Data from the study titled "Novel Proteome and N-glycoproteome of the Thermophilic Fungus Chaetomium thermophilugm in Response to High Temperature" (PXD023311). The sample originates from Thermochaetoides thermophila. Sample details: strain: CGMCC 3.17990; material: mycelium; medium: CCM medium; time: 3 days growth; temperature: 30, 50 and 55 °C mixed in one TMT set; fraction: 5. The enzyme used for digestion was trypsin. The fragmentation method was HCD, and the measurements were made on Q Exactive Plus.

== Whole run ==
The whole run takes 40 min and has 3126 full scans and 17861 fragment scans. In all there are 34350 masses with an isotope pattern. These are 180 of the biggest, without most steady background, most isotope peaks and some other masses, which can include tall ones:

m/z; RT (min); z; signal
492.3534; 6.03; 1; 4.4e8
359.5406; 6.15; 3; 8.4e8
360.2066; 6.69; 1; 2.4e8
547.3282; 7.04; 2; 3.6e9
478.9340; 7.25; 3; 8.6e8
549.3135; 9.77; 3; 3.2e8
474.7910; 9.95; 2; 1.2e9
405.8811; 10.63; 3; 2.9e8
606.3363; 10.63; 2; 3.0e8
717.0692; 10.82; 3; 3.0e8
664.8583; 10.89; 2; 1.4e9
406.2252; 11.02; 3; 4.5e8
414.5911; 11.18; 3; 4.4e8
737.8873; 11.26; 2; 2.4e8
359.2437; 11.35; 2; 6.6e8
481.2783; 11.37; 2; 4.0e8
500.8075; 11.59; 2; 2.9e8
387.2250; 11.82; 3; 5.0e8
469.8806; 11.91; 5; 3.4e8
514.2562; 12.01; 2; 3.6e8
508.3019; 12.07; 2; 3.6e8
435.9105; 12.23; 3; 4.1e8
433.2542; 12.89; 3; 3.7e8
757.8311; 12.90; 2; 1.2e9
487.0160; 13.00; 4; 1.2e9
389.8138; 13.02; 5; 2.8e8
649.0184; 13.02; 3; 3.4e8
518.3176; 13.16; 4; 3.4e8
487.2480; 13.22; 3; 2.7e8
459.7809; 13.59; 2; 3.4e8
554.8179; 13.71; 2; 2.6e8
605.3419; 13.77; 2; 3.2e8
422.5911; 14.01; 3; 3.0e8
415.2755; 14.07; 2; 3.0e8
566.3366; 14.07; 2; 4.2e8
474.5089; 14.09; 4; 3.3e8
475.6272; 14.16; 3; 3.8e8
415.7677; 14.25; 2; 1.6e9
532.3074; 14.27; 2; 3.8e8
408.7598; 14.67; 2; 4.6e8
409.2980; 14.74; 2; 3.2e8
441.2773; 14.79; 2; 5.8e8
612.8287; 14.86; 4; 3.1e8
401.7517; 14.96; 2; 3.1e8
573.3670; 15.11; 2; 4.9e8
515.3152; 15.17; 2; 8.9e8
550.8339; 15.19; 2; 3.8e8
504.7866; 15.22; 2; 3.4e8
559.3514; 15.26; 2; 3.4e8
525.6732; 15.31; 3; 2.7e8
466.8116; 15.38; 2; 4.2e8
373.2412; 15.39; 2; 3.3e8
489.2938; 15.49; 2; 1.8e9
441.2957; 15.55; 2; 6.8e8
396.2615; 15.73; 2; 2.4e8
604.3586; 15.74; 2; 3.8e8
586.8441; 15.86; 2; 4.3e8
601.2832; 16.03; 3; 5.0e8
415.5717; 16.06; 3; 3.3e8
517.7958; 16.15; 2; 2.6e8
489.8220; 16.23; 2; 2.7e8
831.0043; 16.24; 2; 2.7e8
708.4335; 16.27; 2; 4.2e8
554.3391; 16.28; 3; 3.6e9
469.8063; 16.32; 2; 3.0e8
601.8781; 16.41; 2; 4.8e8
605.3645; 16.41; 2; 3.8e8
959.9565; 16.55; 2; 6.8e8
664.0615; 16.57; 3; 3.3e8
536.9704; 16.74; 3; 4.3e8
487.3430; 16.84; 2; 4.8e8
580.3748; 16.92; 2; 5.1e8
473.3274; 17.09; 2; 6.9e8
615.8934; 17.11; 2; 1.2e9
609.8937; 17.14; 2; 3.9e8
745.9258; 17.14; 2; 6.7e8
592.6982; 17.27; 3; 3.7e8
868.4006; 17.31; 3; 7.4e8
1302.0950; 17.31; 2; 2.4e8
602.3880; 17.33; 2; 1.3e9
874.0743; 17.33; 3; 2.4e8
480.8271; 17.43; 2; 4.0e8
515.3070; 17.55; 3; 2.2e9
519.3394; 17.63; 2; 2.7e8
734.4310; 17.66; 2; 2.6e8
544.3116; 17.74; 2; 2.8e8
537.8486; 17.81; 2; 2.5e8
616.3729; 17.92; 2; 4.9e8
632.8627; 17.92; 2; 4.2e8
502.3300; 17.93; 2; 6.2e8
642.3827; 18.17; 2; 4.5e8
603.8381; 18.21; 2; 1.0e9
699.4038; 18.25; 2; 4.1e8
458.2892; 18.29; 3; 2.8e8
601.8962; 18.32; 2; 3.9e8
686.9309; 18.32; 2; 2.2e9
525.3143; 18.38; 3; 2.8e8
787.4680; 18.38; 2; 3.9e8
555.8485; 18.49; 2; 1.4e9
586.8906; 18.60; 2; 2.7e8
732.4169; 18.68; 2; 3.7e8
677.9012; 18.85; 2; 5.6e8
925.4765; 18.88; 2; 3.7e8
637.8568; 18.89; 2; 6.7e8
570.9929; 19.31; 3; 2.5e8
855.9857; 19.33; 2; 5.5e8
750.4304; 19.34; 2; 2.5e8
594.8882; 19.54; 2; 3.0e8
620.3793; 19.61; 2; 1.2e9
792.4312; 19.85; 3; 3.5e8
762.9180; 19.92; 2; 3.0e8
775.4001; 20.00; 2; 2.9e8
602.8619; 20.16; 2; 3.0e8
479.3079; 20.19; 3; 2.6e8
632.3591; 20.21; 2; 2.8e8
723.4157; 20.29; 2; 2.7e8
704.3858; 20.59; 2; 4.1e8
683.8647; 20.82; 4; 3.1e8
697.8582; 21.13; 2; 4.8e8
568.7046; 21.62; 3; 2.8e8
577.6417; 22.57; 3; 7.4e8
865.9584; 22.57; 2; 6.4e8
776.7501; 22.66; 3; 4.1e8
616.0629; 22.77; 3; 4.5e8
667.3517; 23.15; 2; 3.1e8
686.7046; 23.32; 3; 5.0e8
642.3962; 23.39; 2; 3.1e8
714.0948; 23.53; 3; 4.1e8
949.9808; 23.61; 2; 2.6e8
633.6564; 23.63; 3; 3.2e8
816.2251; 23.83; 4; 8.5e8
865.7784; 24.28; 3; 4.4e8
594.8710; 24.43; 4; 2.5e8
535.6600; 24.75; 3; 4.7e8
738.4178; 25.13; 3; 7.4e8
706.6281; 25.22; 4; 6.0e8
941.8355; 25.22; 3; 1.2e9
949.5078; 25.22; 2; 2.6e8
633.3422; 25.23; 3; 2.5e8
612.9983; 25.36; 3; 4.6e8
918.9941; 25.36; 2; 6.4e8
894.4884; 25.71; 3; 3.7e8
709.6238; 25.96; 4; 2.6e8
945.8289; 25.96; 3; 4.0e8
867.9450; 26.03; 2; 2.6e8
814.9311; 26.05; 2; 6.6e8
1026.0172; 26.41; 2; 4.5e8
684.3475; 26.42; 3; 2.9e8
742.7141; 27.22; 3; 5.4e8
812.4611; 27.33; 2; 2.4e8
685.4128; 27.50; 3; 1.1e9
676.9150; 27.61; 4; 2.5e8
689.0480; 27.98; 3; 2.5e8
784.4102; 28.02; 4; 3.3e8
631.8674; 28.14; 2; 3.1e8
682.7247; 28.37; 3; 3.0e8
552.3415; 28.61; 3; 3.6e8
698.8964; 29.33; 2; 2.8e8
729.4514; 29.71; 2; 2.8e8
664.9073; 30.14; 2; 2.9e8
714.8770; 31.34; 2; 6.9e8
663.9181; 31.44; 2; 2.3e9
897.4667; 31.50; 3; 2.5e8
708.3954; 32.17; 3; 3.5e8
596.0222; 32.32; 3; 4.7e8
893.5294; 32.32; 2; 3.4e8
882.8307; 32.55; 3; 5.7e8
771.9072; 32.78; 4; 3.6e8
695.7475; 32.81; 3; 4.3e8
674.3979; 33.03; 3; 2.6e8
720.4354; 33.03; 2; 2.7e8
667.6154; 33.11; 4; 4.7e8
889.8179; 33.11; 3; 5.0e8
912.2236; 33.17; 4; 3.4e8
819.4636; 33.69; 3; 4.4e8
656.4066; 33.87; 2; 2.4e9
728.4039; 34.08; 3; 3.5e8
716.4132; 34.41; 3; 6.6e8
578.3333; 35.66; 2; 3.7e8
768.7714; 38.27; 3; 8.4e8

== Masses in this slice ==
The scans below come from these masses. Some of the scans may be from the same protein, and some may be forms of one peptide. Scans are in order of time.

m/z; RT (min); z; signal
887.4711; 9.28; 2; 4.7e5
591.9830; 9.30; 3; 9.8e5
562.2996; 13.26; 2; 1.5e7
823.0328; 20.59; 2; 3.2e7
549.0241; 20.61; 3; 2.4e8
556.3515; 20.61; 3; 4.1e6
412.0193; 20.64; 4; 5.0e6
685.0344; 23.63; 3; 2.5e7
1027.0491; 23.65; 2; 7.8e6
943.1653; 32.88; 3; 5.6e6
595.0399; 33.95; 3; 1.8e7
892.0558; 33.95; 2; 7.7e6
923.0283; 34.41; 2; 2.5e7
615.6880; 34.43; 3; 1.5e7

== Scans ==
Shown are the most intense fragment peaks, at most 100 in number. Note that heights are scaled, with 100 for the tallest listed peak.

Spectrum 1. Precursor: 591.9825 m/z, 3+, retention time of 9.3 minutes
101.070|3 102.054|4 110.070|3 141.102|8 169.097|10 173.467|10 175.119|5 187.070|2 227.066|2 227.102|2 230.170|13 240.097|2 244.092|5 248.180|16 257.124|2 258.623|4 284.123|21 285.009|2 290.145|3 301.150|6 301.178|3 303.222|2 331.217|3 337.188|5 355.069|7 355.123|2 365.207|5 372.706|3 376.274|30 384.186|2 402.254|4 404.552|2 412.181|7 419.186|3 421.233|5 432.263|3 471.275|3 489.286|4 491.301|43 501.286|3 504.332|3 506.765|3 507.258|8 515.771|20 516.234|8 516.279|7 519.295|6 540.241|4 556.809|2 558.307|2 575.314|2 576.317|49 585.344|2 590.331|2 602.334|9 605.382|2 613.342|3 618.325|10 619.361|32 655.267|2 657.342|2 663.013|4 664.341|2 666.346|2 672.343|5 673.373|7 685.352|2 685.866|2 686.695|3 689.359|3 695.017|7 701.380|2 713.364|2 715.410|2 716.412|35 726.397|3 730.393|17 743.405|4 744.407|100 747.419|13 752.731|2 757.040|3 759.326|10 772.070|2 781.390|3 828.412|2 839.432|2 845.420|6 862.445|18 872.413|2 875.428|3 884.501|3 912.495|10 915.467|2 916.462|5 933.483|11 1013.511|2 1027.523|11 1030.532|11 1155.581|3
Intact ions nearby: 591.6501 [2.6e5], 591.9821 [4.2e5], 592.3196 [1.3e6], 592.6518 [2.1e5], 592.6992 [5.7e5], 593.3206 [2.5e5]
Fragment assignments: 376.274: y(1), 491.301: y(2), 619.361: y(3), 747.419: y(4), 862.445: y(5), 933.483: y(6), 1030.532: y(7), 515.771: y(7) 2+, 331.217: b(1), 432.263: b(2), 519.295: b(3), 576.317: b(4), 673.373: b(5), 744.407: b(6), 912.495: b(8), 1027.523: b(9), 1155.581: b(10), 602.334: y(3)-NH3, 301.178: y(3)-H2O 2+, 730.393: y(4)-NH3, 365.207: y(4)-H2O 2+, 845.420: y(5)-NH3, 915.467: y(6)-H2O, 916.462: y(6)-NH3, 1013.511: y(7)-NH3, 506.765: y(7)-H2O 2+, 507.258: y(7)-NH3 2+, 713.364: y(12)-H2O 2+, 501.286: b(3)-H2O, 558.307: b(4)-H2O, 726.397: b(6)-H2O, 303.222: a(1), 716.412: a(6), 884.501: a(8), 141.102: int(PA-CO), 169.097: int(PA), 187.070: int(AD), 244.092: int(DQ), 257.124: int(QQ), 284.123: int(PAD), 337.188: int(PAPA), 412.181: int(PADQ), 540.241: int(PADQQ), 655.267: int(PADQQD), 101.070: immonium Q, 230.170: tag ion
Putative peptide: [TMT6plex]-TTSGPAPADQQDK[TMT6plex]
Probability: 99%
From: Putative thiamin pyrophosphate binding protein (CTHT_0021400, G0S3I7, Chaetomium thermophilum)

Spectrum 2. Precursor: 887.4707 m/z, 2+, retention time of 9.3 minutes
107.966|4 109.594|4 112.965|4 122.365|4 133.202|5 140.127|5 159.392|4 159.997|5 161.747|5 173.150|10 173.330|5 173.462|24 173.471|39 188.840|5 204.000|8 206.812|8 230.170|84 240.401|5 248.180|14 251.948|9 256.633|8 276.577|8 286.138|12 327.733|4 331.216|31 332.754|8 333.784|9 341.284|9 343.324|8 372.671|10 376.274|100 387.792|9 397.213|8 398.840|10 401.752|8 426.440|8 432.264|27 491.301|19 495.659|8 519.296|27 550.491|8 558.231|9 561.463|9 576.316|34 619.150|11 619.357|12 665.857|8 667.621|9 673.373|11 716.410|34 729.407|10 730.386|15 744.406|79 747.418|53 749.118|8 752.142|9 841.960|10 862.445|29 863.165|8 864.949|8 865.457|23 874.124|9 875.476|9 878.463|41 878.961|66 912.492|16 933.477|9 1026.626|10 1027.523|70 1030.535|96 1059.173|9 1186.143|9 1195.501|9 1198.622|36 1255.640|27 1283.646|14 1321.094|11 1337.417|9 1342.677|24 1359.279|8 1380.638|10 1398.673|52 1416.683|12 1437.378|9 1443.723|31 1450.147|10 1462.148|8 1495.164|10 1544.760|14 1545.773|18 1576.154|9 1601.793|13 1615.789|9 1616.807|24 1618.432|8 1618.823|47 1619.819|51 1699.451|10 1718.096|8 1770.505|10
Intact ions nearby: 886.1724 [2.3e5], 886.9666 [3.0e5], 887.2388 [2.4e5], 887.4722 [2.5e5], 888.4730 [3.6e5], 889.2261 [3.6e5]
The same neutral mass as scan 1, at another charge and at about the same time. Recurring here: scan 1's b(9), y(1), y(2), y(3), y(4), y(5), y(6) and y(7).
Fragment assignments: 376.274: y(1), 491.301: y(2), 619.357: y(3), 747.418: y(4), 862.445: y(5), 933.477: y(6), 1030.535: y(7), 1198.622: y(9), 1255.640: y(10), 1342.677: y(11), 1443.723: y(12), 331.216: b(1), 432.264: b(2), 519.296: b(3), 576.316: b(4), 673.373: b(5), 744.406: b(6), 912.492: b(8), 1027.523: b(9), 1283.646: b(11), 1398.673: b(12), 729.407: y(4)-H2O, 730.386: y(4)-NH3, 716.410: a(6), 878.463: p-H2O 2+, 878.961: p-NH3 2+, 230.170: tag ion
Putative peptide: [TMT6plex]-TTSGPAPADQQDK[TMT6plex]
Probability: 99%
From: Putative thiamin pyrophosphate binding protein (CTHT_0021400, G0S3I7, Chaetomium thermophilum)

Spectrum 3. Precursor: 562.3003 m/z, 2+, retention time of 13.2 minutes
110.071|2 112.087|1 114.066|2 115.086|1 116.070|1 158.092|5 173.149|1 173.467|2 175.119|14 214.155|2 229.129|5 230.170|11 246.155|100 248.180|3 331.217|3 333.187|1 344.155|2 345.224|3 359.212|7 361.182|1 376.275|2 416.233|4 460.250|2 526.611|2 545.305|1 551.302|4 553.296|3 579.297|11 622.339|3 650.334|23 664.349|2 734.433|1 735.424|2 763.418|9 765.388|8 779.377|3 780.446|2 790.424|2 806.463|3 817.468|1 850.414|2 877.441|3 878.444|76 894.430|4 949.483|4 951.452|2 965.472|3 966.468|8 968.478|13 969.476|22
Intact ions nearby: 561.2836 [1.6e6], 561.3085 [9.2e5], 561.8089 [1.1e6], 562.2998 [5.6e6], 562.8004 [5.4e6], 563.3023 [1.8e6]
Fragment assignments: 175.119: y(1), 345.224: y(3), 460.250: y(4), 664.349: b(4), 779.377: b(5), 850.414: b(6), 949.483: b(7), 158.092: y(1)-NH3, 553.296: p-H2O 2+, 112.087: immonium R-NH3, 230.170: tag ion
Putative peptide: [TMT6plex]-YGVDDAVR
Probability: 50%
Runners-up: [TMT6plex]-FATDDAVR (40%)
From: Putative thiamin pyrophosphate binding protein (CTHT_0021400, G0S3I7, Chaetomium thermophilum), if the peptide is right

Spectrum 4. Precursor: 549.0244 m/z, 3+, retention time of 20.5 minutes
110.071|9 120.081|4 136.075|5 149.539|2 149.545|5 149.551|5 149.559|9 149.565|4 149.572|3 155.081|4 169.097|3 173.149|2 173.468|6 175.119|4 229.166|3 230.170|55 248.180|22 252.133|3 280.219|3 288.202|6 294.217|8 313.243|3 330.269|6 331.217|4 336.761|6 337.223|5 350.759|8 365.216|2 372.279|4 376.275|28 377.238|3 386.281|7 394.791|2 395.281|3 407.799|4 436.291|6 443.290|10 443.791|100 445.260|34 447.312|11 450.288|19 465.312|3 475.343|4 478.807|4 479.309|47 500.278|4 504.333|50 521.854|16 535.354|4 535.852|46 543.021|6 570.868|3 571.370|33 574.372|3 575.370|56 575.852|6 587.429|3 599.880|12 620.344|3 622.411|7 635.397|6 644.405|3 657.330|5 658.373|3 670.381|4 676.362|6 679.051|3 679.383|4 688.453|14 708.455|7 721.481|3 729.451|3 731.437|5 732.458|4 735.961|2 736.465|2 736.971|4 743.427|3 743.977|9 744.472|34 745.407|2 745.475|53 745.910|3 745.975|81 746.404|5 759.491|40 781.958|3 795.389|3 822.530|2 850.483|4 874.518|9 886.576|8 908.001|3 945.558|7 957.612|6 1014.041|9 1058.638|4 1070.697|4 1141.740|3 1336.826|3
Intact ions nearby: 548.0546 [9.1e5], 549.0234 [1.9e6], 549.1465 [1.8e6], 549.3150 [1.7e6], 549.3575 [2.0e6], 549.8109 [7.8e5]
Fragment assignments: 376.275: y(1), 447.312: y(2), 504.333: y(3), 575.370: y(4), 688.453: y(5), 759.491: y(6), 874.518: y(7), 945.558: y(8), 1058.638: y(9), 587.429: b(1), 294.217: b(1) 2+, 350.759: b(2) 2+, 386.281: b(3) 2+, 886.576: b(4), 443.791: b(4) 2+, 957.612: b(5), 479.309: b(5) 2+, 1070.697: b(6), 535.852: b(6) 2+, 1141.740: b(7), 571.370: b(7) 2+, 599.880: b(8) 2+, 635.397: b(9) 2+, 543.021: p-H2O 3+, 230.170: tag ion
Putative peptide: [TMT6plex]-K[TMT6plex]IADALAGAK[TMT6plex]
Probability: 99%
From: Putative thiamin pyrophosphate binding protein (CTHT_0021400, G0S3I7, Chaetomium thermophilum)

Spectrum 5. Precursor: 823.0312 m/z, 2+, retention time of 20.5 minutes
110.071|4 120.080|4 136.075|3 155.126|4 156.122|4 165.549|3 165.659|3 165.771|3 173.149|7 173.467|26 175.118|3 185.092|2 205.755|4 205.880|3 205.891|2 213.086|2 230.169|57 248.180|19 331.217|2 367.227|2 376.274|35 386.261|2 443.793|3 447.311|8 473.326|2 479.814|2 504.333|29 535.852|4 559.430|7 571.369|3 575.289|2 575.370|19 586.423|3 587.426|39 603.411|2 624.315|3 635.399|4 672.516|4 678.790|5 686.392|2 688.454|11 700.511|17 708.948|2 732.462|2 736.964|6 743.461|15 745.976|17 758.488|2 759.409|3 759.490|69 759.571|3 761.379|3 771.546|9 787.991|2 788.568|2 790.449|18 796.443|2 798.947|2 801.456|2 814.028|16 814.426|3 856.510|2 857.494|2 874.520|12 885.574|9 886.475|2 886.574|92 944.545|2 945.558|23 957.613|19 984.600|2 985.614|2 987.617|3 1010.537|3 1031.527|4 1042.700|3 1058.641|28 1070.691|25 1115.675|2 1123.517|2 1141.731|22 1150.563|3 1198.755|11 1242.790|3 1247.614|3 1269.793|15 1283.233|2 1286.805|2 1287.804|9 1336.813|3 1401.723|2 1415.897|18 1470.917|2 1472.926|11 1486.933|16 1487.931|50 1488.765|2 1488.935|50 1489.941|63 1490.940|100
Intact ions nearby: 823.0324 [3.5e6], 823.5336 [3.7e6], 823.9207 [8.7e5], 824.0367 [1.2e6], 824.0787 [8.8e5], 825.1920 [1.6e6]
Same neutral mass as scan 4, in a different charge state and at about the same time. The peaks in common include that scan's y(2), y(3), y(4), y(5), y(6), y(7), y(8) and y(9).
Fragment assignments: 376.274: y(1), 447.311: y(2), 504.333: y(3), 575.370: y(4), 688.454: y(5), 759.490: y(6), 874.520: y(7), 945.558: y(8), 1058.641: y(9), 587.426: b(1), 700.511: b(2), 771.546: b(3), 886.574: b(4), 957.613: b(5), 1070.691: b(6), 535.852: b(6) 2+, 1141.731: b(7), 571.369: b(7) 2+, 1198.755: b(8), 1269.793: b(9), 635.399: b(9) 2+, 856.510: y(7)-H2O, 857.494: y(7)-NH3, 559.430: a(1), 672.516: a(2), 1042.700: a(6), 814.028: p-H2O 2+, 230.169: tag ion
Putative peptide: [TMT6plex]-K[TMT6plex]IADALAGAK[TMT6plex]
Probability: 99%
From: Putative thiamin pyrophosphate binding protein (CTHT_0021400, G0S3I7, Chaetomium thermophilum)

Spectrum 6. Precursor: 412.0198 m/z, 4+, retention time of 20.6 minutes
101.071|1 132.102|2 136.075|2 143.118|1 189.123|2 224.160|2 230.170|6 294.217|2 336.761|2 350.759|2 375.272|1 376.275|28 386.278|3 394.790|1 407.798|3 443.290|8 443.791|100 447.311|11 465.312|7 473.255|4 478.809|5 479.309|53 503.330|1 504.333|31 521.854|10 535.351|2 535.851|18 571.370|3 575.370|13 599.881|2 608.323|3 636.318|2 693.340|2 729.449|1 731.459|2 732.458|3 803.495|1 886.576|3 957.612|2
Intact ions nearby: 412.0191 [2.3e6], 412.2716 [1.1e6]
The same neutral mass as scan 4, at another charge and at about the same time. The peaks in common include that scan's b(5) 2+, b(6) 2+, b(7) 2+, b(8) 2+, y(1), y(2), y(3) and y(4).
Fragment assignments: 376.275: y(1), 447.311: y(2), 224.160: y(2) 2+, 504.333: y(3), 575.370: y(4), 294.217: b(1) 2+, 350.759: b(2) 2+, 386.278: b(3) 2+, 886.576: b(4), 443.791: b(4) 2+, 957.612: b(5), 479.309: b(5) 2+, 535.851: b(6) 2+, 571.370: b(7) 2+, 599.881: b(8) 2+, 230.170: tag ion
Putative peptide: [TMT6plex]-K[TMT6plex]IADALAGAK[TMT6plex]
Probability: 99%
From: Putative thiamin pyrophosphate binding protein (CTHT_0021400, G0S3I7, Chaetomium thermophilum)

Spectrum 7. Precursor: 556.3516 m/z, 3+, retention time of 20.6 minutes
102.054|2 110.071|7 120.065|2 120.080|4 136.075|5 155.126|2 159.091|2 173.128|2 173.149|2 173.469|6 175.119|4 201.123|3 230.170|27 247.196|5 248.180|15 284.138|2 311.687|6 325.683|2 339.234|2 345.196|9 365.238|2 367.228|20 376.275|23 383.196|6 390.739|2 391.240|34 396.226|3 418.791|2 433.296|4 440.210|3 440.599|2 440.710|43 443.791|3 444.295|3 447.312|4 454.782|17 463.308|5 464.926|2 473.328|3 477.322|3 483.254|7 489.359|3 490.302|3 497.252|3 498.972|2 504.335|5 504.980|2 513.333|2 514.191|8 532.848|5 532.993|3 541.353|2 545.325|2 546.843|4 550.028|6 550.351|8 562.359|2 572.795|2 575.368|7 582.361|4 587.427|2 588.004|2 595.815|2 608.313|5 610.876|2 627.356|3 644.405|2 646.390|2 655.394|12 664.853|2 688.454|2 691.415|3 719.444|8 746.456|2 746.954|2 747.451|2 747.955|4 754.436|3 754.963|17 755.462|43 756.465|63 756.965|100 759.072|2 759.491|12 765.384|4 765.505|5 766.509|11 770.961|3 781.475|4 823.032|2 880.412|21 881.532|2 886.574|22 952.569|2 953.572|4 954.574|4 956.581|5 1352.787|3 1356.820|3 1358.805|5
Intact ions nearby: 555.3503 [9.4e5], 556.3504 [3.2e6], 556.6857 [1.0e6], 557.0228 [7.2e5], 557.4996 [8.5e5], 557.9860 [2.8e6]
Fragment assignments: none made
Putative peptide: no reliable match

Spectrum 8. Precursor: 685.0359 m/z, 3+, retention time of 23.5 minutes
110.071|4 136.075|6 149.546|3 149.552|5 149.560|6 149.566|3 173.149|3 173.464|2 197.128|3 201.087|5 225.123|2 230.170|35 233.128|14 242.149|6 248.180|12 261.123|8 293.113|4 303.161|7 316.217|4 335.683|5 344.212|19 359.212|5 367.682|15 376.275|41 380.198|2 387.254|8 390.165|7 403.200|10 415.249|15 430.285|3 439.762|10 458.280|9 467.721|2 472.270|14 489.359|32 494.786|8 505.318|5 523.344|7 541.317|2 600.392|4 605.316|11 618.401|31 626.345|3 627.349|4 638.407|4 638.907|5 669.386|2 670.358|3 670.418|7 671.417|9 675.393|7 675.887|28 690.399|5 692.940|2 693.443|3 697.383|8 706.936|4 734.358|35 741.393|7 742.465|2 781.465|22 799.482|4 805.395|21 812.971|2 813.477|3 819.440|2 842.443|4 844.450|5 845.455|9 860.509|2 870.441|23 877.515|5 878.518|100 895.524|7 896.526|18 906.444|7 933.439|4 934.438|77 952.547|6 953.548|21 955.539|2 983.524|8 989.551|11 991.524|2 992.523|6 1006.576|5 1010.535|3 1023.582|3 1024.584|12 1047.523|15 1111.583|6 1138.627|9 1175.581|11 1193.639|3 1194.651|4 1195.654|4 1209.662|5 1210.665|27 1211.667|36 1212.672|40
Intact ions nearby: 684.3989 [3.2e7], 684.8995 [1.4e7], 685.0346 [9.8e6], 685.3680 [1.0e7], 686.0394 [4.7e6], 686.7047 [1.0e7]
Fragment assignments: 376.275: y(1), 489.359: y(2), 618.401: y(3), 781.465: y(4), 878.518: y(5), 439.762: y(5) 2+, 1006.576: y(6), 359.212: b(1), 458.280: b(2), 605.316: b(3), 734.358: b(4), 805.395: b(5), 934.438: b(6), 1047.523: b(7), 1175.581: b(8), 600.392: y(3)-H2O, 860.509: y(5)-H2O, 989.551: y(6)-NH3, 494.786: y(6)-H2O 2+, 541.317: b(3)-CH4SO, 670.358: b(4)-CH4SO, 741.393: b(5)-CH4SO, 870.441: b(6)-CH4SO, 983.524: b(7)-CH4SO, 1111.583: b(8)-CH4SO, 430.285: a(2), 906.444: a(6), 201.087: int(EA), 233.128: int(PY-CO), 242.149: int(IQ), 261.123: int(PY), 293.113: int(YE), 390.165: int(PYE), 136.075: immonium Y, 230.170: tag ion
Putative peptide: [TMT6plex]-EVM[Oxidation]EAEIQPYELK[TMT6plex]
Probability: 99%
From: Putative thiamin pyrophosphate binding protein (CTHT_0021400, G0S3I7, Chaetomium thermophilum)
Probably co-isolated: [TMT6plex]-NAGPGAFFK[TMT6plex] [z=2] - 415.249: b(2), 472.270: b(3), 523.344: y(2), 626.345: b(5), 697.383: b(6), 844.450: b(7), 895.524: y(6), 952.547: y(7), 991.524: b(8), 1023.582: y(8)

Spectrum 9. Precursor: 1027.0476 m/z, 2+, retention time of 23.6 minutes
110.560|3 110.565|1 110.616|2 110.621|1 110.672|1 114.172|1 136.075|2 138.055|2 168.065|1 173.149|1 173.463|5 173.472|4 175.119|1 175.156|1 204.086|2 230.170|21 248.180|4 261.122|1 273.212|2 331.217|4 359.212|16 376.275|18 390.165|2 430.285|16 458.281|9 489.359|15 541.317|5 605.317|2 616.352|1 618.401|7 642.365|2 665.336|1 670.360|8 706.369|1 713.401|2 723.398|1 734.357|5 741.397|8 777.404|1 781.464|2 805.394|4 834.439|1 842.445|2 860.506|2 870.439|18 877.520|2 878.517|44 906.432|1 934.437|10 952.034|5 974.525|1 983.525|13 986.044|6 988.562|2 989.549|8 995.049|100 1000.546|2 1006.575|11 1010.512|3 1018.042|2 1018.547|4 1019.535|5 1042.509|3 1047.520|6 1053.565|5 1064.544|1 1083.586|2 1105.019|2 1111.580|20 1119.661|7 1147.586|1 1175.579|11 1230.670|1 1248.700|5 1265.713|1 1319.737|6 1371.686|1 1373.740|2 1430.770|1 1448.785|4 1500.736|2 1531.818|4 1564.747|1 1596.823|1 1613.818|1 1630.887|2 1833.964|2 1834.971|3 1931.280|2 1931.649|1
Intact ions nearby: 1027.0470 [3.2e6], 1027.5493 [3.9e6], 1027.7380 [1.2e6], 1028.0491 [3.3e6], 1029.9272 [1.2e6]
Same neutral mass as scan 8, at another charge and at about the same time. Recurring here: scan 8's b(7), b(8), y(1), y(2), y(3), y(4), y(5) and y(6).
Fragment assignments: 376.275: y(1), 489.359: y(2), 618.401: y(3), 781.464: y(4), 878.517: y(5), 1006.575: y(6), 1119.661: y(7), 1248.700: y(8), 1319.737: y(9), 1448.785: y(10), 359.212: b(1), 458.281: b(2), 605.317: b(3), 734.357: b(4), 805.394: b(5), 934.437: b(6), 1047.520: b(7), 1175.579: b(8), 1564.747: b(11), 860.506: y(5)-H2O, 988.562: y(6)-H2O, 989.549: y(6)-NH3, 1430.770: y(10)-H2O, 1531.818: y(11)-CH4SO, 1630.887: y(12)-CH4SO, 541.317: b(3)-CH4SO, 670.360: b(4)-CH4SO, 741.397: b(5)-CH4SO, 870.439: b(6)-CH4SO, 983.525: b(7)-CH4SO, 1111.580: b(8)-CH4SO, 1500.736: b(11)-CH4SO, 1613.818: b(12)-CH4SO, 331.217: a(1), 430.285: a(2), 777.404: a(5), 1147.586: a(8), 995.049: p-CH4SO 2+, 1018.042: p-H2O 2+, 261.122: int(PY), 390.165: int(PYE), 136.075: immonium Y, 230.170: tag ion, 1018.547: p-H2O 2+ iso1
Putative peptide: [TMT6plex]-EVM[Oxidation]EAEIQPYELK[TMT6plex]
Probability: 99%
From: Putative thiamin pyrophosphate binding protein (CTHT_0021400, G0S3I7, Chaetomium thermophilum)

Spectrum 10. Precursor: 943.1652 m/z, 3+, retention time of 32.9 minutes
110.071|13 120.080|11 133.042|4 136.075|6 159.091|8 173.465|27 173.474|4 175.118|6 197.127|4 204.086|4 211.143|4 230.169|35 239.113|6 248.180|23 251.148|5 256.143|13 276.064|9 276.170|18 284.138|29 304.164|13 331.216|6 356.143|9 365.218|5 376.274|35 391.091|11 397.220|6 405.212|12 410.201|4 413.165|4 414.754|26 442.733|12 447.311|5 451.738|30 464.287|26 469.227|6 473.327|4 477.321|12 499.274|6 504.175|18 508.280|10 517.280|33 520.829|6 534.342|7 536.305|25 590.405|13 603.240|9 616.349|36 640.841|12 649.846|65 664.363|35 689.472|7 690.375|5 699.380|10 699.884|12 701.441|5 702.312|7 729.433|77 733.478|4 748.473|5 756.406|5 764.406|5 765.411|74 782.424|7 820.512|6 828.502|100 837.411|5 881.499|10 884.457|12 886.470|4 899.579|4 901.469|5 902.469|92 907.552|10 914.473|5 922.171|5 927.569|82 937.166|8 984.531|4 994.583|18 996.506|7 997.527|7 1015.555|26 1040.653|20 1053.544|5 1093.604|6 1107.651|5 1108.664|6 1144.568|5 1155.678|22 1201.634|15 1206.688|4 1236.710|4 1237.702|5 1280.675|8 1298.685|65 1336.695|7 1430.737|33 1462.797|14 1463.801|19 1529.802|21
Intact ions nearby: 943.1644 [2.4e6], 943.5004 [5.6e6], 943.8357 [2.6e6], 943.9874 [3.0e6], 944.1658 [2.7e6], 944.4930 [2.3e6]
Fragment assignments: 376.274: y(1), 536.305: y(2), 664.363: y(3), 765.411: y(4), 902.469: y(5), 451.738: y(5) 2+, 1015.555: y(6), 508.280: y(6) 2+, 1201.634: y(7), 1298.685: y(8), 649.846: y(8) 2+, 699.380: y(9) 2+, 331.216: b(1), 517.280: b(3), 616.349: b(4), 729.433: b(5), 828.502: b(6), 927.569: b(7), 1040.653: b(8), 1155.678: b(9), 1430.737: b(11), 1529.802: b(12), 884.457: y(5)-H2O, 442.733: y(5)-H2O 2+, 1280.675: y(8)-H2O, 640.841: y(8)-H2O 2+, 690.375: y(9)-H2O 2+, 499.274: b(3)-H2O, 701.441: a(5), 899.579: a(7), 937.166: p-H2O 3+, 197.127: int(VP), 239.113: int(HT), 251.148: int(IH), 256.143: int(PW-CO), 276.064: int(DC[Carbamidomethyl]), 284.138: int(PW), 391.091: int(DC[Carbamidomethyl]D), 397.220: int(PWI), 504.175: int(LDC[Carbamidomethyl]D), 110.071: immonium H, 133.042: immonium C(cam), 159.091: immonium W, 230.169: tag ion, 699.884: y(9) 2+ iso1
Putative peptide: [TMT6plex]-TADVIVVLDC[Carbamidomethyl]DVPWIHTQC[Carbamidomethyl]K[TMT6plex]
Probability: 99%
From: Putative thiamin pyrophosphate binding protein (CTHT_0021400, G0S3I7, Chaetomium thermophilum)

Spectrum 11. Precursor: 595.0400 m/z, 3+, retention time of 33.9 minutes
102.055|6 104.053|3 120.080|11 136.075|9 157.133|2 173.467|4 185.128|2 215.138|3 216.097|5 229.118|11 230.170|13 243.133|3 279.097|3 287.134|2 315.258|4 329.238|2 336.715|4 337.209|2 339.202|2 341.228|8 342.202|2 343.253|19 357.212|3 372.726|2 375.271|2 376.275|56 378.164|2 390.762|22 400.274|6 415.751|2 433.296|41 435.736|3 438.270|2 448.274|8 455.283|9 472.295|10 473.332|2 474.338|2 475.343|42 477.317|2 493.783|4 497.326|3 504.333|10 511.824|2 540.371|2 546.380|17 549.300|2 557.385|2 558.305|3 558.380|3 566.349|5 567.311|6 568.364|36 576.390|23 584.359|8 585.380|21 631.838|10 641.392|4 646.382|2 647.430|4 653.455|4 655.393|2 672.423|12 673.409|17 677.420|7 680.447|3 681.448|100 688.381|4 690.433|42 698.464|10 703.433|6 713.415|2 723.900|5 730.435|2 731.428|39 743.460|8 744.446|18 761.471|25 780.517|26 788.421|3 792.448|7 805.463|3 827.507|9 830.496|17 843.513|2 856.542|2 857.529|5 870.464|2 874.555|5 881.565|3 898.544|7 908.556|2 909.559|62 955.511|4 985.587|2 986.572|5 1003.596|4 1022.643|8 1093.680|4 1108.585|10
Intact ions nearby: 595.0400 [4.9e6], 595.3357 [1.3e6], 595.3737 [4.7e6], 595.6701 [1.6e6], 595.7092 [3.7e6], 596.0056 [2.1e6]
Fragment assignments: 376.275: y(1), 475.343: y(2), 576.390: y(3), 690.433: y(4), 761.471: y(5), 874.555: y(6), 1003.596: y(7), 343.253: b(1), 497.326: b(3), 568.364: b(4), 681.448: b(5), 780.517: b(6), 909.559: b(7), 1022.643: b(8), 1093.680: b(9), 558.380: y(3)-H2O, 672.423: y(4)-H2O, 673.409: y(4)-NH3, 336.715: y(4)-H2O 2+, 337.209: y(4)-NH3 2+, 743.460: y(5)-H2O, 744.446: y(5)-NH3, 372.726: y(5)-NH3 2+, 856.542: y(6)-H2O, 857.529: y(6)-NH3, 985.587: y(7)-H2O, 986.572: y(7)-NH3, 493.783: y(7)-NH3 2+, 315.258: a(1), 540.371: a(4), 653.455: a(5), 881.565: a(7), 157.133: int(AL-CO), 185.128: int(AL), 215.138: int(EL-CO), 216.097: int(NT), 229.118: int(VE), 243.133: int(EL), 287.134: int(ANT), 339.202: int(PGAL), 342.202: int(LVE), 438.270: int(PGALV), 455.283: int(LVEL), 567.311: int(PGALVE), 102.055: immonium E, 230.170: tag ion
Putative peptide: [TMT6plex]-IPGALVELANTVK[TMT6plex]
Probability: 99%
From: Putative thiamin pyrophosphate binding protein (CTHT_0021400, G0S3I7, Chaetomium thermophilum)

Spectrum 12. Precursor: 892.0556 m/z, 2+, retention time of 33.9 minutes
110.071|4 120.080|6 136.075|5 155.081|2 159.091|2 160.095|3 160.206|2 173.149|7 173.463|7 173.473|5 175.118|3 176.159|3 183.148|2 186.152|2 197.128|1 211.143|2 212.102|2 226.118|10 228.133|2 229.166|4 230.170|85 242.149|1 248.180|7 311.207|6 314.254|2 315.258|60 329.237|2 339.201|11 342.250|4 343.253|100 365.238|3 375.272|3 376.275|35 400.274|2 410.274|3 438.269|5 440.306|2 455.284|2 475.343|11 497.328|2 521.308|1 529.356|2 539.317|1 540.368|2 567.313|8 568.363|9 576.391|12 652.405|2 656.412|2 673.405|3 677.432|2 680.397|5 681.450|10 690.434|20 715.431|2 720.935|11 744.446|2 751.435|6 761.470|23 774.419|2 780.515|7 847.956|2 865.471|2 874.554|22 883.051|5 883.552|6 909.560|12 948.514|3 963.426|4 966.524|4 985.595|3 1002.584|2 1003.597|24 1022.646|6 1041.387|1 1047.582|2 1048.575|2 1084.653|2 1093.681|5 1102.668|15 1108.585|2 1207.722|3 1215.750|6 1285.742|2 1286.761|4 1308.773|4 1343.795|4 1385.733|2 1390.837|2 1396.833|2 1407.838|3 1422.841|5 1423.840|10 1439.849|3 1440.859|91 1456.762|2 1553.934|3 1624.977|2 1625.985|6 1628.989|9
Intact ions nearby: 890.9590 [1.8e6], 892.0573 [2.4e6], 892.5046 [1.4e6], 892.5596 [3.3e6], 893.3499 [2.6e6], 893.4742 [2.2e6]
The same neutral mass as scan 11, at another charge and at about the same time. Shared peaks include that scan's b(9), y(1), y(2), y(3), y(4), y(5), y(6) and y(7).
Fragment assignments: 376.275: y(1), 475.343: y(2), 576.391: y(3), 690.434: y(4), 761.470: y(5), 874.554: y(6), 1003.597: y(7), 1102.668: y(8), 1215.750: y(9), 1343.795: y(11), 1440.859: y(12), 720.935: y(12) 2+, 343.253: b(1), 440.306: b(2), 497.328: b(3), 568.363: b(4), 681.450: b(5), 780.515: b(6), 909.560: b(7), 1022.646: b(8), 1093.681: b(9), 1207.722: b(10), 1308.773: b(11), 1407.838: b(12), 673.405: y(4)-NH3, 744.446: y(5)-NH3, 985.595: y(7)-H2O, 1084.653: y(8)-H2O, 1422.841: y(12)-H2O, 1423.840: y(12)-NH3, 315.258: a(1), 540.368: a(4), 883.051: p-H2O 2+, 155.081: int(PG), 226.118: int(PGA), 242.149: int(GAL), 339.201: int(PGAL), 438.269: int(PGALV), 455.284: int(LVEL), 567.313: int(PGALVE), 230.170: tag ion, 883.552: p-H2O 2+ iso1
Putative peptide: [TMT6plex]-IPGALVELANTVK[TMT6plex]
Probability: 99%
From: Putative thiamin pyrophosphate binding protein (CTHT_0021400, G0S3I7, Chaetomium thermophilum)

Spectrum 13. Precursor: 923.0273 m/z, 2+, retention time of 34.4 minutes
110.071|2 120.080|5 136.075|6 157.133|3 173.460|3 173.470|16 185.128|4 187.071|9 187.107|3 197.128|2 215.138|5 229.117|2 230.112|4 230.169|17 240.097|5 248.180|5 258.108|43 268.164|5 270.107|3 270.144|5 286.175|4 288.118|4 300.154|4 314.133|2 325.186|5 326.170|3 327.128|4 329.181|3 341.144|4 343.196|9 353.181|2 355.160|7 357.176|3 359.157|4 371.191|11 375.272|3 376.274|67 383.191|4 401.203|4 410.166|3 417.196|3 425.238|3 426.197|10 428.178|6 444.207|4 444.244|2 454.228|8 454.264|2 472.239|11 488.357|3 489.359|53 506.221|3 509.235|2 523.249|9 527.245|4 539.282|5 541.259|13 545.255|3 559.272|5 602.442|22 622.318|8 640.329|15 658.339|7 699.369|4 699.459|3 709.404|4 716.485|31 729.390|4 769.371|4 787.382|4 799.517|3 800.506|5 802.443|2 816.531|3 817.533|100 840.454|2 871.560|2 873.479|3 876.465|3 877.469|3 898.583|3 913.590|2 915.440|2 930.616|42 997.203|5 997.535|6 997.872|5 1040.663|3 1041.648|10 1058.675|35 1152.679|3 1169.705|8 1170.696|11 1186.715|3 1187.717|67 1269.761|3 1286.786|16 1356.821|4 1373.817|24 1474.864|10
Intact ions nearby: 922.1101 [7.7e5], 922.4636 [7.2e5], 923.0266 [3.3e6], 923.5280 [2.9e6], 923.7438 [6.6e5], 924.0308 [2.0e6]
Fragment assignments: 376.274: y(1), 489.359: y(2), 602.442: y(3), 716.485: y(4), 817.533: y(5), 930.616: y(6), 1058.675: y(7), 1187.717: y(8), 1286.786: y(9), 1373.817: y(10), 1474.864: y(11), 187.071: b(2), 258.108: b(3), 371.191: b(4), 472.239: b(5), 559.272: b(6), 658.339: b(7), 787.382: b(8), 915.440: b(9), 699.459: y(4)-NH3, 799.517: y(5)-H2O, 800.506: y(5)-NH3, 913.590: y(6)-NH3, 1040.663: y(7)-H2O, 1041.648: y(7)-NH3, 1169.705: y(8)-H2O, 1170.696: y(8)-NH3, 1269.761: y(9)-NH3, 240.097: b(3)-H2O, 353.181: b(4)-H2O, 454.228: b(5)-H2O, 541.259: b(6)-H2O, 640.329: b(7)-H2O, 769.371: b(8)-H2O, 230.112: a(3), 343.196: a(4), 444.244: a(5), 157.133: int(AL-CO), 185.128: int(AL), 187.107: int(SV), 197.128: int(LT-H2O), 215.138: int(LT), 229.117: int(VE), 268.164: int(ALT-H2O), 286.175: int(ALT), 300.154: int(DAL), 329.181: int(ITN), 357.176: int(VEQ), 401.203: int(DALT), 417.196: int(TSVE), 444.207: int(SVEQ), 230.169: tag ion
Putative peptide: ADALTSVEQITNLLK[TMT6plex]
Probability: 99%
From: Putative thiamin pyrophosphate binding protein (CTHT_0021400, G0S3I7, Chaetomium thermophilum)

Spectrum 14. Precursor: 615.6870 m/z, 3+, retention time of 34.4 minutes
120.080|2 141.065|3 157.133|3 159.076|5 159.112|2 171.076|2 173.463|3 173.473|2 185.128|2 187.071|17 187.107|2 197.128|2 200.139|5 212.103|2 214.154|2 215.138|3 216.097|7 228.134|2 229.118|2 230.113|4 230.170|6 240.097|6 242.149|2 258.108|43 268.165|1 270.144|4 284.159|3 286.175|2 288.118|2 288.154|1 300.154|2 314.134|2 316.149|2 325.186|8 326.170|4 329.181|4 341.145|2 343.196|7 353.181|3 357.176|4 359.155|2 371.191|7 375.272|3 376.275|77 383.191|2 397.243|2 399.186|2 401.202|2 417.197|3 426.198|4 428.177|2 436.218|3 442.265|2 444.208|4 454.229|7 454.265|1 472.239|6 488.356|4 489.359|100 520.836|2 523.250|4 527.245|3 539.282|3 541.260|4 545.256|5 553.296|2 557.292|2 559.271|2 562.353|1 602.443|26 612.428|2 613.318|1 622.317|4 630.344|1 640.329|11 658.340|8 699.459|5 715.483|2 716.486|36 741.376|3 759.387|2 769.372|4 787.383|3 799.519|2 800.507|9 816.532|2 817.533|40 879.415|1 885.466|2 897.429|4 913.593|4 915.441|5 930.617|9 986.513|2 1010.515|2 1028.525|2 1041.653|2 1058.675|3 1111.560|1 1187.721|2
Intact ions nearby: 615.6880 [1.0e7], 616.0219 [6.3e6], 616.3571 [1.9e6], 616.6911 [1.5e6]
The same neutral mass as scan 13, at another charge and at about the same time. The peaks in common include that scan's y(1), y(2), y(3), y(4), y(5), y(6), y(7) and y(8).
Fragment assignments: 376.275: y(1), 489.359: y(2), 602.443: y(3), 716.486: y(4), 817.533: y(5), 930.617: y(6), 1058.675: y(7), 1187.721: y(8), 187.071: b(2), 258.108: b(3), 371.191: b(4), 472.239: b(5), 559.271: b(6), 658.340: b(7), 787.383: b(8), 915.441: b(9), 1028.525: b(10), 699.459: y(4)-NH3, 799.519: y(5)-H2O, 800.507: y(5)-NH3, 913.593: y(6)-NH3, 1041.653: y(7)-NH3, 520.836: y(7)-H2O 2+, 240.097: b(3)-H2O, 353.181: b(4)-H2O, 454.229: b(5)-H2O, 541.260: b(6)-H2O, 640.329: b(7)-H2O, 769.372: b(8)-H2O, 897.429: b(9)-H2O, 1010.515: b(10)-H2O, 1111.560: b(11)-H2O, 159.076: a(2), 230.113: a(3), 343.196: a(4), 630.344: a(7), 759.387: a(8), 157.133: int(AL-CO), 159.112: int(SV-CO), 185.128: int(AL), 187.107: int(SV), 197.128: int(LT-H2O), 200.139: int(NL-CO), 214.154: int(QI-CO), 215.138: int(LT), 216.097: int(TN), 228.134: int(NL), 229.118: int(VE), 242.149: int(QI), 268.165: int(ALT-H2O), 270.144: int(TSV-H2O), 286.175: int(ALT), 288.154: int(TSV), 300.154: int(DAL), 316.149: int(SVE), 329.181: int(ITN), 357.176: int(VEQ), 401.202: int(DALT), 417.197: int(TSVE), 442.265: int(ITNL), 444.208: int(SVEQ), 230.170: tag ion
Putative peptide: ADALTSVEQITNLLK[TMT6plex]
Probability: 99%
From: Putative thiamin pyrophosphate binding protein (CTHT_0021400, G0S3I7, Chaetomium thermophilum)

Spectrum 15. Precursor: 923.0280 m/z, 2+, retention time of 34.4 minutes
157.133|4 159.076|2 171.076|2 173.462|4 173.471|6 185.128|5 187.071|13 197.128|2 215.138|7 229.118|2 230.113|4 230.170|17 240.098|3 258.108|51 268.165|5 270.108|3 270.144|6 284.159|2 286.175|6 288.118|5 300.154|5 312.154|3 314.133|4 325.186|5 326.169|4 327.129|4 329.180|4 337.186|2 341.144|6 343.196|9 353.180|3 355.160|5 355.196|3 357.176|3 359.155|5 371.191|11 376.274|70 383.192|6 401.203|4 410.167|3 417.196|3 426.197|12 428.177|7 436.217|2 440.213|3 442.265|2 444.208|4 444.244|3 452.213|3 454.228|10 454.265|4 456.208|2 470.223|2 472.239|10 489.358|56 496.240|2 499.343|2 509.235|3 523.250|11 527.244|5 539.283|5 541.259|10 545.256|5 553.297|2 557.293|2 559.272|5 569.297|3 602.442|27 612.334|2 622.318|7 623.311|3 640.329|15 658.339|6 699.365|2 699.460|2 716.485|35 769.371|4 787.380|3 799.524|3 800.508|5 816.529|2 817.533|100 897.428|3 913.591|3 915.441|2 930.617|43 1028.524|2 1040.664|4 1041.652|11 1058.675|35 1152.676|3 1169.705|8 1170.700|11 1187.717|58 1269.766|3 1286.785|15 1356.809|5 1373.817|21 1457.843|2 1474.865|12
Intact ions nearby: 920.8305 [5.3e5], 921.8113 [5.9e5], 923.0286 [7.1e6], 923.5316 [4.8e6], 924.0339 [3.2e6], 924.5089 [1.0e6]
The same precursor as scan 13 and at about the same time. The peaks in common include that scan's y(4), y(5), y(6), y(7), y(8), y(9), y(10) and y(11).
Fragment assignments: 376.274: y(1), 489.358: y(2), 602.442: y(3), 716.485: y(4), 817.533: y(5), 930.617: y(6), 1058.675: y(7), 1187.717: y(8), 1286.785: y(9), 1373.817: y(10), 1474.865: y(11), 187.071: b(2), 258.108: b(3), 371.191: b(4), 472.239: b(5), 559.272: b(6), 658.339: b(7), 787.380: b(8), 915.441: b(9), 1028.524: b(10), 699.460: y(4)-NH3, 799.524: y(5)-H2O, 800.508: y(5)-NH3, 913.591: y(6)-NH3, 1040.664: y(7)-H2O, 1041.652: y(7)-NH3, 1169.705: y(8)-H2O, 1170.700: y(8)-NH3, 1269.766: y(9)-NH3, 1457.843: y(11)-NH3, 240.098: b(3)-H2O, 353.180: b(4)-H2O, 454.228: b(5)-H2O, 541.259: b(6)-H2O, 640.329: b(7)-H2O, 769.371: b(8)-H2O, 897.428: b(9)-H2O, 159.076: a(2), 230.113: a(3), 343.196: a(4), 444.244: a(5), 157.133: int(AL-CO), 185.128: int(AL), 197.128: int(LT-H2O), 215.138: int(LT), 229.118: int(VE), 268.165: int(ALT-H2O), 286.175: int(ALT), 300.154: int(DAL), 329.180: int(ITN), 357.176: int(VEQ), 401.203: int(DALT), 417.196: int(TSVE), 442.265: int(ITNL), 444.208: int(SVEQ), 230.170: tag ion
Putative peptide: ADALTSVEQITNLLK[TMT6plex]
Probability: 99%
From: Putative thiamin pyrophosphate binding protein (CTHT_0021400, G0S3I7, Chaetomium thermophilum)

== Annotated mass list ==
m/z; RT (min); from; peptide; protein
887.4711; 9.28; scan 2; [TMT6plex]-TTSGPAPADQQDK[TMT6plex]; Putative thiamin pyrophosphate binding protein (G0S3I7)
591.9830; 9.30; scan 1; [TMT6plex]-TTSGPAPADQQDK[TMT6plex]; Putative thiamin pyrophosphate binding protein (G0S3I7)
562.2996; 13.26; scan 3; [TMT6plex]-YGVDDAVR (uncertain); Putative thiamin pyrophosphate binding protein (G0S3I7), if the peptide is right
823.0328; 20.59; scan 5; [TMT6plex]-K[TMT6plex]IADALAGAK[TMT6plex]; Putative thiamin pyrophosphate binding protein (G0S3I7)
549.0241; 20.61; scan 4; [TMT6plex]-K[TMT6plex]IADALAGAK[TMT6plex]; Putative thiamin pyrophosphate binding protein (G0S3I7)
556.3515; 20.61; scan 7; not assigned; -
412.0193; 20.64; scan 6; [TMT6plex]-K[TMT6plex]IADALAGAK[TMT6plex]; Putative thiamin pyrophosphate binding protein (G0S3I7)
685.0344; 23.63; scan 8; [TMT6plex]-EVM[Oxidation]EAEIQPYELK[TMT6plex]; Putative thiamin pyrophosphate binding protein (G0S3I7)
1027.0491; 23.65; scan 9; [TMT6plex]-EVM[Oxidation]EAEIQPYELK[TMT6plex]; Putative thiamin pyrophosphate binding protein (G0S3I7)
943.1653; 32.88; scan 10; [TMT6plex]-TADVIVVLDC[Carbamidomethyl]DVPWIHTQC[Carbamidomethyl]K[TMT6plex]; Putative thiamin pyrophosphate binding protein (G0S3I7)
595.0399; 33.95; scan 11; [TMT6plex]-IPGALVELANTVK[TMT6plex]; Putative thiamin pyrophosphate binding protein (G0S3I7)
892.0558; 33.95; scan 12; [TMT6plex]-IPGALVELANTVK[TMT6plex]; Putative thiamin pyrophosphate binding protein (G0S3I7)
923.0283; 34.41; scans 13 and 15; ADALTSVEQITNLLK[TMT6plex]; Putative thiamin pyrophosphate binding protein (G0S3I7)
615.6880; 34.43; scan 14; ADALTSVEQITNLLK[TMT6plex]; Putative thiamin pyrophosphate binding protein (G0S3I7)

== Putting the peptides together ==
- Scans 1, 2, 4, 5, 6, 8, 9, 10, 11, 12, 13, 14 and 15: 6 peptides of Putative thiamin pyrophosphate binding protein (CTHT_0021400, G0S3I7, Chaetomium thermophilum). These scans cover residues 98-110, 288-300, 319-328, 343-355, 389-408 and 440-454 of its 699 residues. Scan 3 may belong here too.